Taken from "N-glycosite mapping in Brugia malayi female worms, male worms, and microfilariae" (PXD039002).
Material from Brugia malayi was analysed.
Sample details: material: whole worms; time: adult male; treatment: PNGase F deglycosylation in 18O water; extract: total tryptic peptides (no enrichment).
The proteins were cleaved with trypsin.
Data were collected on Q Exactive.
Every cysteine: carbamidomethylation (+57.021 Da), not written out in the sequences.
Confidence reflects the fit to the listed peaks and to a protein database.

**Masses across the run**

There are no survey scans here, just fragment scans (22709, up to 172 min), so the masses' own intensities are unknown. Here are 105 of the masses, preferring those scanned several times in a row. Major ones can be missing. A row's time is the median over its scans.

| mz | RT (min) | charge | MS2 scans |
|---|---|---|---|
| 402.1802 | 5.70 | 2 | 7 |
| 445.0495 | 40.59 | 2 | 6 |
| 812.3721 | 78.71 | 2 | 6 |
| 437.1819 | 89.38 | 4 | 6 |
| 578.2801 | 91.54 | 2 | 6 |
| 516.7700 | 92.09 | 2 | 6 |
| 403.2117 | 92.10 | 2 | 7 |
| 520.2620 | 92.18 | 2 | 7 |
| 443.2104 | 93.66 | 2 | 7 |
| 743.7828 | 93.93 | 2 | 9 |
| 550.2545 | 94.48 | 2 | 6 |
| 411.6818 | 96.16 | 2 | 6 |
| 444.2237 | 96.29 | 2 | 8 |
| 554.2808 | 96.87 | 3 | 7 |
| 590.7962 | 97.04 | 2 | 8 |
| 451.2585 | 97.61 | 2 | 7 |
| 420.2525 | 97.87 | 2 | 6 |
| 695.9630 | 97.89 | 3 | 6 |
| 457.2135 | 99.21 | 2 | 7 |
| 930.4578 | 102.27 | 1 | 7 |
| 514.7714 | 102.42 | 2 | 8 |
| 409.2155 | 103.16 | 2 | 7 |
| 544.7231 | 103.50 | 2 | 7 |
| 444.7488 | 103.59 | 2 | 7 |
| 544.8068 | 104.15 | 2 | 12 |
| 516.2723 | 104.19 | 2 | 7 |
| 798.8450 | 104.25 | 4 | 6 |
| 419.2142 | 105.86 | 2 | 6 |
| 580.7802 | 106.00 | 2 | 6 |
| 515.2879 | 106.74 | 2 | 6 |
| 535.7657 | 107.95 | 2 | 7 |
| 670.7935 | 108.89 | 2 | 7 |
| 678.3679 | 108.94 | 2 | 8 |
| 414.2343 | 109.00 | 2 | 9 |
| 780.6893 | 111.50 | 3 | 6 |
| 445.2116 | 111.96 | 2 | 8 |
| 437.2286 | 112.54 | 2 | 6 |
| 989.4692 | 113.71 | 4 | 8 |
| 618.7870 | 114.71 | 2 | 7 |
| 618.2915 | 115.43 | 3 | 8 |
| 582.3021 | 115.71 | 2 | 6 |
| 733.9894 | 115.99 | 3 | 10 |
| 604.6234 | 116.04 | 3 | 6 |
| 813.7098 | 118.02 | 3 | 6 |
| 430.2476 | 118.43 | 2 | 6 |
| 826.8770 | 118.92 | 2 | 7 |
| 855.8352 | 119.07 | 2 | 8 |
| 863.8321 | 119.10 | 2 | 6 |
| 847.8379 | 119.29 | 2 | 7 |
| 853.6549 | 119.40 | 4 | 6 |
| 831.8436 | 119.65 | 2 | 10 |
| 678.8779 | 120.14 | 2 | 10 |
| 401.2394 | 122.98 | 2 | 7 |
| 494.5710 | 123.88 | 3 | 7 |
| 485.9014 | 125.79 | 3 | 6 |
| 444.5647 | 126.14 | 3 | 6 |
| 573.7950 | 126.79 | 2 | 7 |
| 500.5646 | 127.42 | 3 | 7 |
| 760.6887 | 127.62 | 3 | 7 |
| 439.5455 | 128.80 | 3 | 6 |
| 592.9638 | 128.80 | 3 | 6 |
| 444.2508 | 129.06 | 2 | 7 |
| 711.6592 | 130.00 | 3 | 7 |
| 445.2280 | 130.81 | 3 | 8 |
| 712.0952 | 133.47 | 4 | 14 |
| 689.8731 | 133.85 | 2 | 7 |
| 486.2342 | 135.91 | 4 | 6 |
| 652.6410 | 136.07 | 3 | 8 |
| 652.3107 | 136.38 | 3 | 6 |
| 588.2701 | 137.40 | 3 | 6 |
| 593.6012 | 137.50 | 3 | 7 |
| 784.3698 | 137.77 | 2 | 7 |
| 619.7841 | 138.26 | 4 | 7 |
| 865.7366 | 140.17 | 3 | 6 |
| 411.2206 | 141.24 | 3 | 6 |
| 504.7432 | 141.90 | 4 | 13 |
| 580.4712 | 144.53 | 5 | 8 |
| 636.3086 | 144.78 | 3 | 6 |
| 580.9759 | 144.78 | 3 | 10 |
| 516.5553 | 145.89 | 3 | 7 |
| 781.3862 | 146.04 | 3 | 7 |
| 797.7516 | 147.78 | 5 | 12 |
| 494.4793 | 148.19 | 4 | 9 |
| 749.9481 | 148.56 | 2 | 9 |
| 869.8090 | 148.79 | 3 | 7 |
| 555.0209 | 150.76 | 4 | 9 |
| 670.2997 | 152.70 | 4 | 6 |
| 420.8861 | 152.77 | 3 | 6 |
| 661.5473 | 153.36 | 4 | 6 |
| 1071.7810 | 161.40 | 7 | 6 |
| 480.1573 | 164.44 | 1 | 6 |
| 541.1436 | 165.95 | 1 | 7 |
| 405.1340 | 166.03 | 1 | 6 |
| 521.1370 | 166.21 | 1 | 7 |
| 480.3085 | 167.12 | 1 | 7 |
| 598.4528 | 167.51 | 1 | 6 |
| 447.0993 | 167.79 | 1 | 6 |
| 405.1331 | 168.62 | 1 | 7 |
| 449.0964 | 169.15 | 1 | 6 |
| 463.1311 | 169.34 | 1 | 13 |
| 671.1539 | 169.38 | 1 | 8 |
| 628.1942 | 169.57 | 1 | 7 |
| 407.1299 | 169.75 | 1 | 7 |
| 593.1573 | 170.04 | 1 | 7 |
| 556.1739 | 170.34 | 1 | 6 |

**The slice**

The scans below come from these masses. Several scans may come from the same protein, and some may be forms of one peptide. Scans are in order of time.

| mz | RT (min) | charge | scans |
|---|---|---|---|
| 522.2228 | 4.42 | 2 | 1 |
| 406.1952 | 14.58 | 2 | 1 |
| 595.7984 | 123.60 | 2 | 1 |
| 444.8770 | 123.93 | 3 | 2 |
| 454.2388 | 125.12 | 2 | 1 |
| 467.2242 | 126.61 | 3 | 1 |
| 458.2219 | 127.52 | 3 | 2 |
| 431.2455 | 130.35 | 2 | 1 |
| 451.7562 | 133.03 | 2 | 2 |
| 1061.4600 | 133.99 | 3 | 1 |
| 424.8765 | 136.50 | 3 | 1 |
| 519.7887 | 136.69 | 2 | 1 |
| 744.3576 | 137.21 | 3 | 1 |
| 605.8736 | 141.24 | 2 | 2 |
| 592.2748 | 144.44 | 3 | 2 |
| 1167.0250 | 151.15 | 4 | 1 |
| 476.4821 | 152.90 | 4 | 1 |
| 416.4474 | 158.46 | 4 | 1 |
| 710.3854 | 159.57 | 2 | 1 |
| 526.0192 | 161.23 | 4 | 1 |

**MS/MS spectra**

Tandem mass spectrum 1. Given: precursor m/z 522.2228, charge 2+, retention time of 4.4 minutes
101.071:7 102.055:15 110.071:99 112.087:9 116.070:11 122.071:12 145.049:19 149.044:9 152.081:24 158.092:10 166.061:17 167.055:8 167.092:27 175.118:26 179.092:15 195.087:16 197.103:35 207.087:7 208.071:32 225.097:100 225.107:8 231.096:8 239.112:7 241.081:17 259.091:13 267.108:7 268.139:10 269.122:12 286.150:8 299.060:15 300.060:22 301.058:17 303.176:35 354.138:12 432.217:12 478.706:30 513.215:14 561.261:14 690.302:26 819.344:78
Candidate: SHEEEEQR (99%)
Protein: Enteropeptidase, putative (Bm7915, A0A4E9FDH0)
Fragment annotation: 101.07 Q immonium, 102.06 E immonium, 110.07 H immonium, 112.09 R-NH3 immonium, 158.09 y1-NH3+, 175.12 y1+, 197.10 a2+, 207.09 b2-H2O+, 225.10 b2+, 231.10 int(EE-CO), 239.11 int(HE-CO), 241.08 int(EE-H2O), 259.09 int(EE), 267.11 int(HE), 286.15 y2-NH3+, 303.18 y2+, 354.14 b3+, 432.22 y3+, 478.71 y7++, 513.22 precursor-H2O++, 561.26 y4+, 690.30 y5+, 819.34 y6+

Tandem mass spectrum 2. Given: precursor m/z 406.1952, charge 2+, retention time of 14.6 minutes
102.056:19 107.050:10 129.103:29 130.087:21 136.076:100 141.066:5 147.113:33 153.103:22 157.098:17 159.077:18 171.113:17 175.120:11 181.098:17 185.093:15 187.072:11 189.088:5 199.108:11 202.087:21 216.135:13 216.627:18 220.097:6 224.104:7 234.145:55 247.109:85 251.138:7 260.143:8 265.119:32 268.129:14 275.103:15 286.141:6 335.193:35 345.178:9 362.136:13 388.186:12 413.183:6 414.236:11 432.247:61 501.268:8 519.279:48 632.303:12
Candidate: EYSPTSK (98%)
Protein: Pyridoxal kinase (Bma-pdxk-1, A0A4E9FG83)
Fragment annotation: 102.06 a1+, 129.10 y1-H2O+, 130.09 y1-NH3+, 136.08 Y immonium, 147.11 y1+, 157.10 int(SP-CO), 171.11 int(PT-CO), 181.10 int(PT-H2O), 185.09 int(SP), 189.09 int(TS), 199.11 int(PT), 216.14 y2-H2O+, 216.63 y4++, 234.15 y2+, 251.14 y5-H2O++, 260.14 y5++, 265.12 a2+, 268.13 int(SPT-H2O), 275.10 b2-H2O+, 286.14 int(SPT), 335.19 y3+, 362.14 b3-H2O+, 414.24 y4-H2O+, 432.25 y4+, 501.27 y5-H2O+, 519.28 y5+

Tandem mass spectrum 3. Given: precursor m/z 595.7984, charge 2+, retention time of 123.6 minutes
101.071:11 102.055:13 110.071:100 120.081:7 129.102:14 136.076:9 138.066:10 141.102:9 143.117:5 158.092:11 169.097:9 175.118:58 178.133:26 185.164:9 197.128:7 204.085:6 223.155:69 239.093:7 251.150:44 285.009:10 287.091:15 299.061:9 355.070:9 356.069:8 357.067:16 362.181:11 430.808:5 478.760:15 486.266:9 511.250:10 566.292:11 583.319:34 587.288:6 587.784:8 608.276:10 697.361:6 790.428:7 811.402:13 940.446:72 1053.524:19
Candidate: HIENNPPVDR (99%)
Protein: Pyridoxal kinase (Bma-pdxk-1, A0A4E9FG83)
Fragment annotation: 102.06 E immonium, 110.07 H immonium, 158.09 y1-NH3+, 175.12 y1+, 197.13 int(PV), 223.16 a2+, 251.15 b2+, 362.18 b3-H2O+, 486.27 y4+, 566.29 y5-NH3+, 583.32 y5+, 587.29 precursor-NH3++, 587.78 precursor-NH3++ isotope, 608.28 b5+, 697.36 y6+, 811.40 y7+, 940.45 y8+, 1053.52 y9+

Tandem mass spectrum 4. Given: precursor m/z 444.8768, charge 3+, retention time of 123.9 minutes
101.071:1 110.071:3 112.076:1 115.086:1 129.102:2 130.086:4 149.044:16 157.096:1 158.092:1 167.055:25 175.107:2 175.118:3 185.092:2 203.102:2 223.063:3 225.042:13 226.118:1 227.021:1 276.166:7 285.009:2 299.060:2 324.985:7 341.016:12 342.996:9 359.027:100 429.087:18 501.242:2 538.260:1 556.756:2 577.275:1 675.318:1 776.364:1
Candidate: TTEPQTHFDTR (90%)
Protein: BMA-RPN-3 (bma-rpn-3, A0A0J9Y767)
Fragment annotation: 101.07 Q immonium, 110.07 H immonium, 158.09 y1-NH3+, 175.11 a2+, 175.12 y1+, 185.09 b2-H2O+, 203.10 b2+, 276.17 y2+, 501.24 y8++, 538.26 y4+, 556.76 y9-H2O++, 675.32 y5+, 776.36 y6+

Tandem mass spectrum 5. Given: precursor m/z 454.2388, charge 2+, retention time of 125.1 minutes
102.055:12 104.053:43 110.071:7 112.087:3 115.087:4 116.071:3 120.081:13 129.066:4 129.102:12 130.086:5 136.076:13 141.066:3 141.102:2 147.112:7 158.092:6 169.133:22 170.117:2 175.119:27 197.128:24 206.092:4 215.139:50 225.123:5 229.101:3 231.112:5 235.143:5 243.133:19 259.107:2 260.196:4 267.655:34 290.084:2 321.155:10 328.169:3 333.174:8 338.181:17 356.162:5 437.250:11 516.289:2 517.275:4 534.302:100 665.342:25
Candidate: ELMPVYR (99%)
Protein: Pyridoxal kinase (Bma-pdxk-1, A0A4E9FG83)
Fragment annotation: 102.06 a1+, 104.05 M immonium, 112.09 R-NH3 immonium, 136.08 Y immonium, 158.09 y1-NH3+, 169.13 int(PV-CO), 175.12 y1+, 197.13 int(PV), 215.14 a2+, 225.12 b2-H2O+, 229.10 int(MP), 243.13 b2+, 267.66 y4++, 321.16 y2-NH3+, 328.17 int(MPV), 333.17 y5++, 338.18 y2+, 356.16 b3-H2O+, 437.25 y3+, 516.29 y4-H2O+, 517.28 y4-NH3+, 534.30 y4+, 665.34 y5+

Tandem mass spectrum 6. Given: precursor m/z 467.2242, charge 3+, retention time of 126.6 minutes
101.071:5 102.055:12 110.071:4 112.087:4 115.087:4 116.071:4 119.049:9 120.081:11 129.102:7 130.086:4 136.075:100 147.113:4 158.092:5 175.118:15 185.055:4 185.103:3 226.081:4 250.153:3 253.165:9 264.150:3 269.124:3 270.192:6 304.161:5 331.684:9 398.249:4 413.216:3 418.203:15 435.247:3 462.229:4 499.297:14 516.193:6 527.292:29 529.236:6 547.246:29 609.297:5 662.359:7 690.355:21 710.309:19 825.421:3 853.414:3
Candidate: IRQEYYENER (99%)
Protein: Enteropeptidase, putative (Bm7915, A0A4E9FDH0)
Fragment annotation: 101.07 Q immonium, 102.06 E immonium, 112.09 R-NH3 immonium, 136.08 Y immonium, 158.09 y1-NH3+, 175.12 y1+, 253.17 b2-NH3+, 264.15 b4++, 270.19 b2+, 304.16 y2+, 398.25 b3+, 418.20 y3+, 499.30 a4+, 527.29 b4+, 529.24 y4-H2O+, 547.25 y4+, 662.36 a5+, 690.36 b5+, 710.31 y5+, 825.42 a6+, 853.41 b6+

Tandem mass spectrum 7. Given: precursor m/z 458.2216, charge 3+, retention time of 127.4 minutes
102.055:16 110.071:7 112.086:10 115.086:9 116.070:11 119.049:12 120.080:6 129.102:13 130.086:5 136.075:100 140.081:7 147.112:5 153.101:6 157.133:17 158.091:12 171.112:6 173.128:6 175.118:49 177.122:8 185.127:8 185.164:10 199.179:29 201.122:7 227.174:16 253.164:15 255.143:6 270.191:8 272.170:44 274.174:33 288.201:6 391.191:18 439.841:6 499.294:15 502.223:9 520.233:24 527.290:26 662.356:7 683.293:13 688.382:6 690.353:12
Candidate: IRQEYYESER (99%)
Protein: Enteropeptidase, putative (Bm7915, A0A4E9FDH0)
Fragment annotation: 102.06 E immonium, 112.09 R-NH3 immonium, 136.08 Y immonium, 158.09 y1-NH3+, 175.12 y1+, 253.16 b2-NH3+, 255.14 b4-H2O++, 270.19 b2+, 391.19 y3+, 499.29 a4+, 502.22 y4-H2O+, 520.23 y4+, 527.29 b4+, 662.36 a5+, 683.29 y5+, 690.35 b5+

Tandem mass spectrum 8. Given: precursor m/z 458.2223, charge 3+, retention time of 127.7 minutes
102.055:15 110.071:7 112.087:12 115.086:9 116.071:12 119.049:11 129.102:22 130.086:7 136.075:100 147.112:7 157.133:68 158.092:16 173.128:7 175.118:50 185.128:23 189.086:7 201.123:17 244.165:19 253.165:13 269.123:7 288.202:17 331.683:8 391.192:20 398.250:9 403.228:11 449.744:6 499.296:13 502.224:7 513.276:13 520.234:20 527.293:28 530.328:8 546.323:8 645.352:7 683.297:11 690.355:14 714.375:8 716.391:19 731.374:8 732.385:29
Same precursor as scan 7 and at about the same time. Shared peaks include scan 7's b4+, b5+, y1+, y3+, y4+ and y5+.
Candidate: IRQEYYESER (99%)
Protein: Enteropeptidase, putative (Bm7915, A0A4E9FDH0)
Fragment annotation: 102.06 E immonium, 112.09 R-NH3 immonium, 136.08 Y immonium, 158.09 y1-NH3+, 175.12 y1+, 253.17 b2-NH3+, 391.19 y3+, 398.25 b3+, 499.30 a4+, 502.22 y4-H2O+, 520.23 y4+, 527.29 b4+, 683.30 y5+, 690.36 b5+

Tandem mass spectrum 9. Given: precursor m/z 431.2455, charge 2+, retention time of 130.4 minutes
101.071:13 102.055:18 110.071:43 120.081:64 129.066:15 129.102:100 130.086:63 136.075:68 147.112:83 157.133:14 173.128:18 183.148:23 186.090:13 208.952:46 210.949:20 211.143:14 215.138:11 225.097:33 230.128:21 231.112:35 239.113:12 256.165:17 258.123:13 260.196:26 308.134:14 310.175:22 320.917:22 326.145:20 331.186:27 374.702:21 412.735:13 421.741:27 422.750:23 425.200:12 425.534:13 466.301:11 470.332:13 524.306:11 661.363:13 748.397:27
Candidate: ISHTIYK (99%)
Protein: Pyridoxal kinase (Bma-pdxk-1, A0A4E9FG83)
Fragment annotation: 110.07 H immonium, 129.10 y1-H2O+, 130.09 y1-NH3+, 136.08 Y immonium, 147.11 y1+, 173.13 a2+, 308.13 int(SHT-H2O), 310.18 y2+, 326.15 int(SHT), 331.19 y5++, 374.70 y6++, 524.31 y4+, 661.36 y5+, 748.40 y6+

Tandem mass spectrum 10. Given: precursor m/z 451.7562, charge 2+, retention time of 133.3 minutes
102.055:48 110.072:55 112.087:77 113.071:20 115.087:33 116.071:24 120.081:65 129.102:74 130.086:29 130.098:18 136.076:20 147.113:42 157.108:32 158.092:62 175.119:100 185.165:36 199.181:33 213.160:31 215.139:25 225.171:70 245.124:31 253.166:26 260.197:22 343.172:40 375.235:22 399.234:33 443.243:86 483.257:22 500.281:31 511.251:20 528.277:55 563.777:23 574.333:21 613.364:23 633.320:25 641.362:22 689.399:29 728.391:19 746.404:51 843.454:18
Candidate: RLEELSR (98%)
Protein: Enteropeptidase, putative (Bm7915, A0A4E9FDH0)
Fragment annotation: 102.06 E immonium, 112.09 R-NH3 immonium, 157.11 y1-H2O+, 158.09 y1-NH3+, 175.12 y1+, 245.12 y2-NH3+, 253.17 b2-NH3+, 375.24 y3+, 399.23 b3+, 443.24 precursor-NH3++, 500.28 a4+, 511.25 b4-NH3+, 528.28 b4+, 613.36 a5+, 633.32 y5+, 641.36 b5+, 728.39 b6+, 746.40 y6+

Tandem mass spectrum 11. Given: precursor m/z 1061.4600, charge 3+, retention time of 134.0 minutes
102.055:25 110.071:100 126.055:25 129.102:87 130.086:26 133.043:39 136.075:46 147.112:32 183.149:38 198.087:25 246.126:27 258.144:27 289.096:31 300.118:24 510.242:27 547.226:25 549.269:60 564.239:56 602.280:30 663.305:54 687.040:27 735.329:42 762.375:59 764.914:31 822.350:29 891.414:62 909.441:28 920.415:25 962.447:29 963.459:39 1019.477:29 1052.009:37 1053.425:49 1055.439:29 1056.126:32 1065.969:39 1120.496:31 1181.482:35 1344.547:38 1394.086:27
Candidate: ERYDVVEAGTTCSIEQYQCASGECIEK (99%)
Protein: Enteropeptidase, putative (Bm7915, A0A4E9FDH0)
Fragment annotation: 102.06 a1+, 129.10 y1-H2O+, 130.09 y1-NH3+, 133.04 C(cam) immonium, 136.08 Y immonium, 147.11 y1+, 258.14 y2-H2O+, 289.10 int(QC), 510.24 b9++, 549.27 y4+, 564.24 b4+, 602.28 b11-H2O++, 663.31 b5+, 735.33 y6+, 762.38 b6+, 822.35 y7+, 891.41 b7+, 962.45 b8+, 1019.48 b9+, 1053.43 y9+, 1055.44 precursor-H2O+++, 1181.48 y10+, 1344.55 y11+

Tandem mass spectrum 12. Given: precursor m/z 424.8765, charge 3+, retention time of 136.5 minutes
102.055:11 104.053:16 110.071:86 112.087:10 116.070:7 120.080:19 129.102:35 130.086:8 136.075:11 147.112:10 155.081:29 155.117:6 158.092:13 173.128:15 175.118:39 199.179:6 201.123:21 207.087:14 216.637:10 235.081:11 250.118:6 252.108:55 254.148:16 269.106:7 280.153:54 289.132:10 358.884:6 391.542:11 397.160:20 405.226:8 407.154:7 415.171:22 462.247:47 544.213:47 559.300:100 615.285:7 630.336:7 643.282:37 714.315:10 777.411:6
Candidate: HNYEVAPGVMR (99%)
Protein: Large ribosomal subunit protein eL6 (Bma-rpl-6, A0A0H5SB29)
Fragment annotation: 102.06 E immonium, 104.05 M immonium, 110.07 H immonium, 112.09 R-NH3 immonium, 136.08 Y immonium, 155.08 int(PG), 158.09 y1-NH3+, 175.12 y1+, 235.08 b2-NH3+, 252.11 b2+, 254.15 int(PGV), 280.15 y5++, 289.13 y2-NH3+, 397.16 b3-H2O+, 405.23 y3+, 407.15 int(NYE), 415.17 b3+, 462.25 y4+, 544.21 b4+, 559.30 y5+, 615.29 a5+, 630.34 y6+, 643.28 b5+, 714.32 b6+

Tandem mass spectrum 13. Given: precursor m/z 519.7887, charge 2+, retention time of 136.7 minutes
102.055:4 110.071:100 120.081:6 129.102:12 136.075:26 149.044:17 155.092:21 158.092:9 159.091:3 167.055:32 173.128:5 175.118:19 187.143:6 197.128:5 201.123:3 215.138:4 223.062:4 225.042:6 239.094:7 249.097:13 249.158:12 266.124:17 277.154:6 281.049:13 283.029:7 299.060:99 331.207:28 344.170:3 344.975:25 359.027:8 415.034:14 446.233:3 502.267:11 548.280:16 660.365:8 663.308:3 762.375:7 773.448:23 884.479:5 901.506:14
Candidate: HQLTIDGVR (99%)
Protein: Enteropeptidase, putative (Bm7915, A0A4E9FDH0)
Fragment annotation: 110.07 H immonium, 158.09 y1-NH3+, 175.12 y1+, 249.10 b2-NH3+, 266.12 b2+, 331.21 y3+, 446.23 y4+, 660.37 y6+, 773.45 y7+, 884.48 y8-NH3+, 901.51 y8+

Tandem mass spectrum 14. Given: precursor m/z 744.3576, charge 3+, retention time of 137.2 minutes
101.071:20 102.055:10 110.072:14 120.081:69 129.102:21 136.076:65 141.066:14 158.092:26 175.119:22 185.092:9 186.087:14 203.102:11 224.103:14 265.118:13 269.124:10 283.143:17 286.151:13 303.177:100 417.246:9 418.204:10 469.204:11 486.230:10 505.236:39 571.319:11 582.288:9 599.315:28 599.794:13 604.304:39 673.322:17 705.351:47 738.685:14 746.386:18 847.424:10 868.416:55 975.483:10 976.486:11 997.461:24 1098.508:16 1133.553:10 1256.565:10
Candidate: KGDANIFTQGTTEYTVSDQR (99%)
Protein: Large ribosomal subunit protein eL6 (Bma-rpl-6, A0A0H5SB29)
Fragment annotation: 101.07 Q immonium, 102.06 E immonium, 120.08 F immonium, 136.08 Y immonium, 158.09 y1-NH3+, 175.12 y1+, 185.09 int(TT-H2O), 186.09 int(AN), 203.10 int(TT), 265.12 int(YT), 283.14 b3-H2O+, 286.15 y2-NH3+, 303.18 y2+, 418.20 y3+, 469.20 b5-NH3+, 486.23 b5+, 505.24 y4+, 571.32 a6+, 582.29 b6-NH3+, 599.32 b6+, 604.30 y5+, 673.32 b13-H2O++, 705.35 y6+, 738.69 precursor-NH3+++, 746.39 b7+, 847.42 b8+, 868.42 y7+, 975.48 b9+, 976.49 b9+ isotope, 997.46 y8+, 1098.51 y9+, 1133.55 b11+, 1256.57 y11+

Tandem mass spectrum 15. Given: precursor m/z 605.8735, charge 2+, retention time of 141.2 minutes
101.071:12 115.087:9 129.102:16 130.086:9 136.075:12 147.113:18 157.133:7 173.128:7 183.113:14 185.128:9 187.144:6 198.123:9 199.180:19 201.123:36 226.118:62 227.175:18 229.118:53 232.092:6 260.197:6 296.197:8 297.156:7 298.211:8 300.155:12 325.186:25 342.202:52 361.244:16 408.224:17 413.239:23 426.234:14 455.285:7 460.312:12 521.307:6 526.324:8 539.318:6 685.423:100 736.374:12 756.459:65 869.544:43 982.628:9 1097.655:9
Candidate: LDILAPQVTIK (99%)
Protein: Pyridoxal kinase (Bma-pdxk-1, A0A4E9FG83)
Fragment annotation: 101.07 Q immonium, 129.10 y1-H2O+, 130.09 y1-NH3+, 147.11 y1+, 157.13 int(LA-CO), 185.13 int(LA), 198.12 int(PQ-CO), 199.18 int(IL-CO), 201.12 a2+, 226.12 int(PQ), 227.18 int(IL), 229.12 b2+, 260.20 y2+, 297.16 int(APQ), 298.21 int(ILA), 325.19 int(PQV), 342.20 b3+, 361.24 y3+, 413.24 int(DILA), 426.23 int(PQVT), 455.29 b4+, 460.31 y4+, 526.32 b5+, 539.32 int(PQVTI), 685.42 y6+, 756.46 y7+, 869.54 y8+, 982.63 y9+, 1097.66 y10+

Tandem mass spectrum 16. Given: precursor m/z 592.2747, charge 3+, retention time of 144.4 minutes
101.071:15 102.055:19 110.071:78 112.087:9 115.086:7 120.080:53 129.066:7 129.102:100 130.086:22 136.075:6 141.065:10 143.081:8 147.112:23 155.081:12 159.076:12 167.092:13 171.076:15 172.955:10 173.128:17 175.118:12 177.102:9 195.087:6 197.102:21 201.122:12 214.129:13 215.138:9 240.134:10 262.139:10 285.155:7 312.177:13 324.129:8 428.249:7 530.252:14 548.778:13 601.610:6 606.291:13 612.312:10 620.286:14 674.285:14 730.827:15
Candidate: GEKIEEDEGHEIFDK (90%)
Protein: Enteropeptidase, putative (Bm7915, A0A4E9FDH0)
Fragment annotation: 102.06 E immonium, 110.07 H immonium, 120.08 F immonium, 129.10 y1-H2O+, 130.09 y1-NH3+, 147.11 y1+, 159.08 a2+, 262.14 y2+, 324.13 int(EGH), 428.25 b4+, 530.25 y13+++, 674.29 y11++, 730.83 y12++

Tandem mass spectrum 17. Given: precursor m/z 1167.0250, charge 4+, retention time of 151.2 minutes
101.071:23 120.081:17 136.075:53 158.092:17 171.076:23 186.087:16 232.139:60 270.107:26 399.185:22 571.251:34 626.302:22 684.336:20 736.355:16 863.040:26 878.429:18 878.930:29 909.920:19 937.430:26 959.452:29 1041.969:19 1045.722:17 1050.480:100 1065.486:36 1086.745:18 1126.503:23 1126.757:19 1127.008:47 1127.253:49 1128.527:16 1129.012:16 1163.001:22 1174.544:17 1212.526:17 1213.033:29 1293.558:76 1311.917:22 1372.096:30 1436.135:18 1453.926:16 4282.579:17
Candidate: no confident match

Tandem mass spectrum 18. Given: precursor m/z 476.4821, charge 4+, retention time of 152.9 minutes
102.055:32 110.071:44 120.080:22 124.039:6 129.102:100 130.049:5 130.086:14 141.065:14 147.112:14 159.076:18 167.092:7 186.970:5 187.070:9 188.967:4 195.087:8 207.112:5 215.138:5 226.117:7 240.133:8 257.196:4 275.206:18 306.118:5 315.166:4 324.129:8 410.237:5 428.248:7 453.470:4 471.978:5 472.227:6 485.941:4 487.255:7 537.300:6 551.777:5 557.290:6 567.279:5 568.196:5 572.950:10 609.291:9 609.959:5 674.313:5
Relative to scan 16, this peptide measures about 128.10 Da heavier. Shared peaks include that scan's b4+ and y1+. Moved by the same mass, divided by the ion's charge: scan 16's y13+++ to 572.95 (y14+++ here).
Candidate: GEKIEEDEGHEIFDKK (99%)
Protein: Enteropeptidase, putative (Bm7915, A0A4E9FDH0)
Fragment annotation: 102.06 E immonium, 110.07 H immonium, 120.08 F immonium, 129.10 y1-H2O+, 130.09 y1-NH3+, 147.11 y1+, 159.08 a2+, 167.09 int(GH-CO), 187.07 b2+, 195.09 int(GH), 257.20 y2-H2O+, 275.21 y2+, 306.12 int(EGH-H2O), 315.17 b3+, 324.13 int(EGH), 410.24 b4-H2O+, 428.25 b4+, 471.98 precursor-H2O++++, 472.23 precursor-NH3++++, 487.26 y8++, 537.30 y4+, 551.78 y9++, 557.29 b5+, 572.95 y14+++, 609.29 y10++

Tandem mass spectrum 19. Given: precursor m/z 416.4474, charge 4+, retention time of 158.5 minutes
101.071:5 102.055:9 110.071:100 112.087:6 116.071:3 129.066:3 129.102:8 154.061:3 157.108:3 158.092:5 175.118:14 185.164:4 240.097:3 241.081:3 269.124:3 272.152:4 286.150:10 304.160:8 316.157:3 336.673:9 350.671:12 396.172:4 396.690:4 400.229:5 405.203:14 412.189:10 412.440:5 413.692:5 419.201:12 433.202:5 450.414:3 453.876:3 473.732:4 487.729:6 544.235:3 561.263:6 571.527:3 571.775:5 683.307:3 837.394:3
Candidate: RREEEHHQQEER (99%)
Protein: Enteropeptidase, putative (Bm7915, A0A4E9FDH0)
Fragment annotation: 101.07 Q immonium, 102.06 E immonium, 110.07 H immonium, 112.09 R-NH3 immonium, 157.11 b2++, 158.09 y1-NH3+, 175.12 y1+, 286.15 b4++, 304.16 y2+, 350.67 b5++, 412.19 precursor-NH3++++, 412.44 precursor-NH3++++ isotope, 413.69 y6++, 419.20 b6++, 433.20 y3+, 453.88 b10+++, 487.73 b7++, 544.24 y4-NH3+, 561.26 y4+, 683.31 b5-NH3+, 837.39 b6+

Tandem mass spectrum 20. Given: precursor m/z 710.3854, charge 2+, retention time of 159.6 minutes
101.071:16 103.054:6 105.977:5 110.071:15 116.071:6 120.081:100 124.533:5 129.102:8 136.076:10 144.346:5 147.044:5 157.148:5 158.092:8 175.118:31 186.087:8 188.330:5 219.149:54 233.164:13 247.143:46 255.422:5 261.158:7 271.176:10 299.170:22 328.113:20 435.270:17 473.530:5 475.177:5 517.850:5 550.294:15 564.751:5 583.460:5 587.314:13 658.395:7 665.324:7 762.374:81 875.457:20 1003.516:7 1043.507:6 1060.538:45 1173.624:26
Candidate: VFLGQLPDDFLR (99%)
Protein: BMA-TLI-1, isoform a (bma-tli-1, A0A0J9Y7X6)
Fragment annotation: 101.07 Q immonium, 120.08 F immonium, 158.09 y1-NH3+, 175.12 y1+, 186.09 int(GQ), 219.15 a2+, 233.16 int(FL-CO), 247.14 b2+, 261.16 int(FL), 271.18 y2-NH3+, 299.17 int(LGQ), 328.11 int(PDD), 435.27 y3+, 475.18 int(PDDF), 550.29 y4+, 587.31 y10++, 658.40 b6+, 665.32 y5+, 762.37 y6+, 875.46 y7+, 1003.52 y8+, 1043.51 y9-NH3+, 1060.54 y9+, 1173.62 y10+

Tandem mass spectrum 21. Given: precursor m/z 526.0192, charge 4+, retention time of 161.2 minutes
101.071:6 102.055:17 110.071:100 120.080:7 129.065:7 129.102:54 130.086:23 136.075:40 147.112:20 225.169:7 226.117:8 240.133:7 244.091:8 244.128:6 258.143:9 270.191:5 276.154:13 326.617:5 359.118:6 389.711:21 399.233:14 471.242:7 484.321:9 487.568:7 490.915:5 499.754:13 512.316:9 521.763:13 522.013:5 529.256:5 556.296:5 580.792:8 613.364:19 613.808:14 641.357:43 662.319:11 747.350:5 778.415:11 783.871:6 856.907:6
Candidate: RLELEHYGLDKDN[Deamidated]QIEK (85%) / RLELEHYGLDKDNQ[Deamidated]IEK (10%)
The fragments leave the site open.
Protein: a variant or close relative of Enteropeptidase, putative (Bm7915, A0A4E9FDH0)
Fragment annotation for the first candidate: 101.07 Q immonium, 102.06 E immonium, 110.07 H immonium, 129.10 y1-H2O+, 130.09 y1-NH3+, 136.08 Y immonium, 147.11 y1+, 244.09 int(N[Deamidated]Q), 244.13 int(DK), 258.14 y2-H2O+, 270.19 b2+, 276.15 y2+, 359.12 int(DN[Deamidated]Q), 389.71 b6++, 399.23 b3+, 471.24 b7++, 484.32 a4+, 487.57 y12+++, 499.75 b8++, 512.32 b4+, 521.76 precursor-NH3++++, 522.01 precursor-NH3++++ isotope, 556.30 b9++, 580.79 y10++, 613.36 a5+, 613.81 b10++, 641.36 b5+, 662.32 y11++, 747.35 y6+, 778.42 b6+, 783.87 b13-H2O++, 856.91 b14++

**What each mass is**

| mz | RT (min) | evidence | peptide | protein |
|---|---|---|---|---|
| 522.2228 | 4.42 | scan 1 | SHEEEEQR | Enteropeptidase, putative (A0A4E9FDH0) |
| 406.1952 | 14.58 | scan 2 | EYSPTSK | Bma-pdxk-1 |
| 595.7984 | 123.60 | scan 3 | HIENNPPVDR | Bma-pdxk-1 |
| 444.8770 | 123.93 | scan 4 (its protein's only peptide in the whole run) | TTEPQTHFDTR | bma-rpn-3 (rests on one peptide) |
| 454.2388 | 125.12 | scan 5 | ELMPVYR | Bma-pdxk-1 |
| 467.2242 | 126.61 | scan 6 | IRQEYYENER | Enteropeptidase, putative (A0A4E9FDH0) |
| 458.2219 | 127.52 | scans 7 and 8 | IRQEYYESER | Enteropeptidase, putative (A0A4E9FDH0) |
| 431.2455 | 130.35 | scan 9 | ISHTIYK | Bma-pdxk-1 |
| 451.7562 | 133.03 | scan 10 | RLEELSR | Enteropeptidase, putative (A0A4E9FDH0) |
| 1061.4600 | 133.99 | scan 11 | ERYDVVEAGTTCSIEQYQCASGECIEK | Enteropeptidase, putative (A0A4E9FDH0) |
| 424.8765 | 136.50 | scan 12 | HNYEVAPGVMR | Bma-rpl-6 |
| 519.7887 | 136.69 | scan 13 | HQLTIDGVR | Enteropeptidase, putative (A0A4E9FDH0) |
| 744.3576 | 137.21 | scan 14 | KGDANIFTQGTTEYTVSDQR | Bma-rpl-6 |
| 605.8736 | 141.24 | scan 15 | LDILAPQVTIK | Bma-pdxk-1 |
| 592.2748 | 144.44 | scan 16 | GEKIEEDEGHEIFDK | Enteropeptidase, putative (A0A4E9FDH0) |
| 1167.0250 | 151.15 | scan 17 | unknown | - |
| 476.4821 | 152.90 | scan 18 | GEKIEEDEGHEIFDKK | Enteropeptidase, putative (A0A4E9FDH0) |
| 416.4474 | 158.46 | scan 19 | RREEEHHQQEER | Enteropeptidase, putative (A0A4E9FDH0) |
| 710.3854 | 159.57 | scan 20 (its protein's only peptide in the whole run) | VFLGQLPDDFLR | bma-tli-1 (rests on one peptide) |
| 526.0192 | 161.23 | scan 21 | RLELEHYGLDKDN[Deamidated]QIEK (site uncertain) | a variant or close relative of Enteropeptidase, putative (A0A4E9FDH0) |

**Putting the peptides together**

- Scans 1, 6, 7, 8, 10, 11, 13, 16, 18, 19 and 21: 10 peptides of Enteropeptidase, putative (Bm7915, A0A4E9FDH0) or of its close relatives.
- Scans 2, 3, 5, 9 and 15: 5 peptides of Pyridoxal kinase (Bma-pdxk-1, A0A4E9FG83). These scans cover residues 5-21, 143-149, 287-293 and 304-314 of its 319 residues.
- Scans 12 and 14: 2 peptides of Large ribosomal subunit protein eL6 (Bma-rpl-6, A0A0H5SB29). These scans cover residues 12-22 and 185-204 of its 249 residues.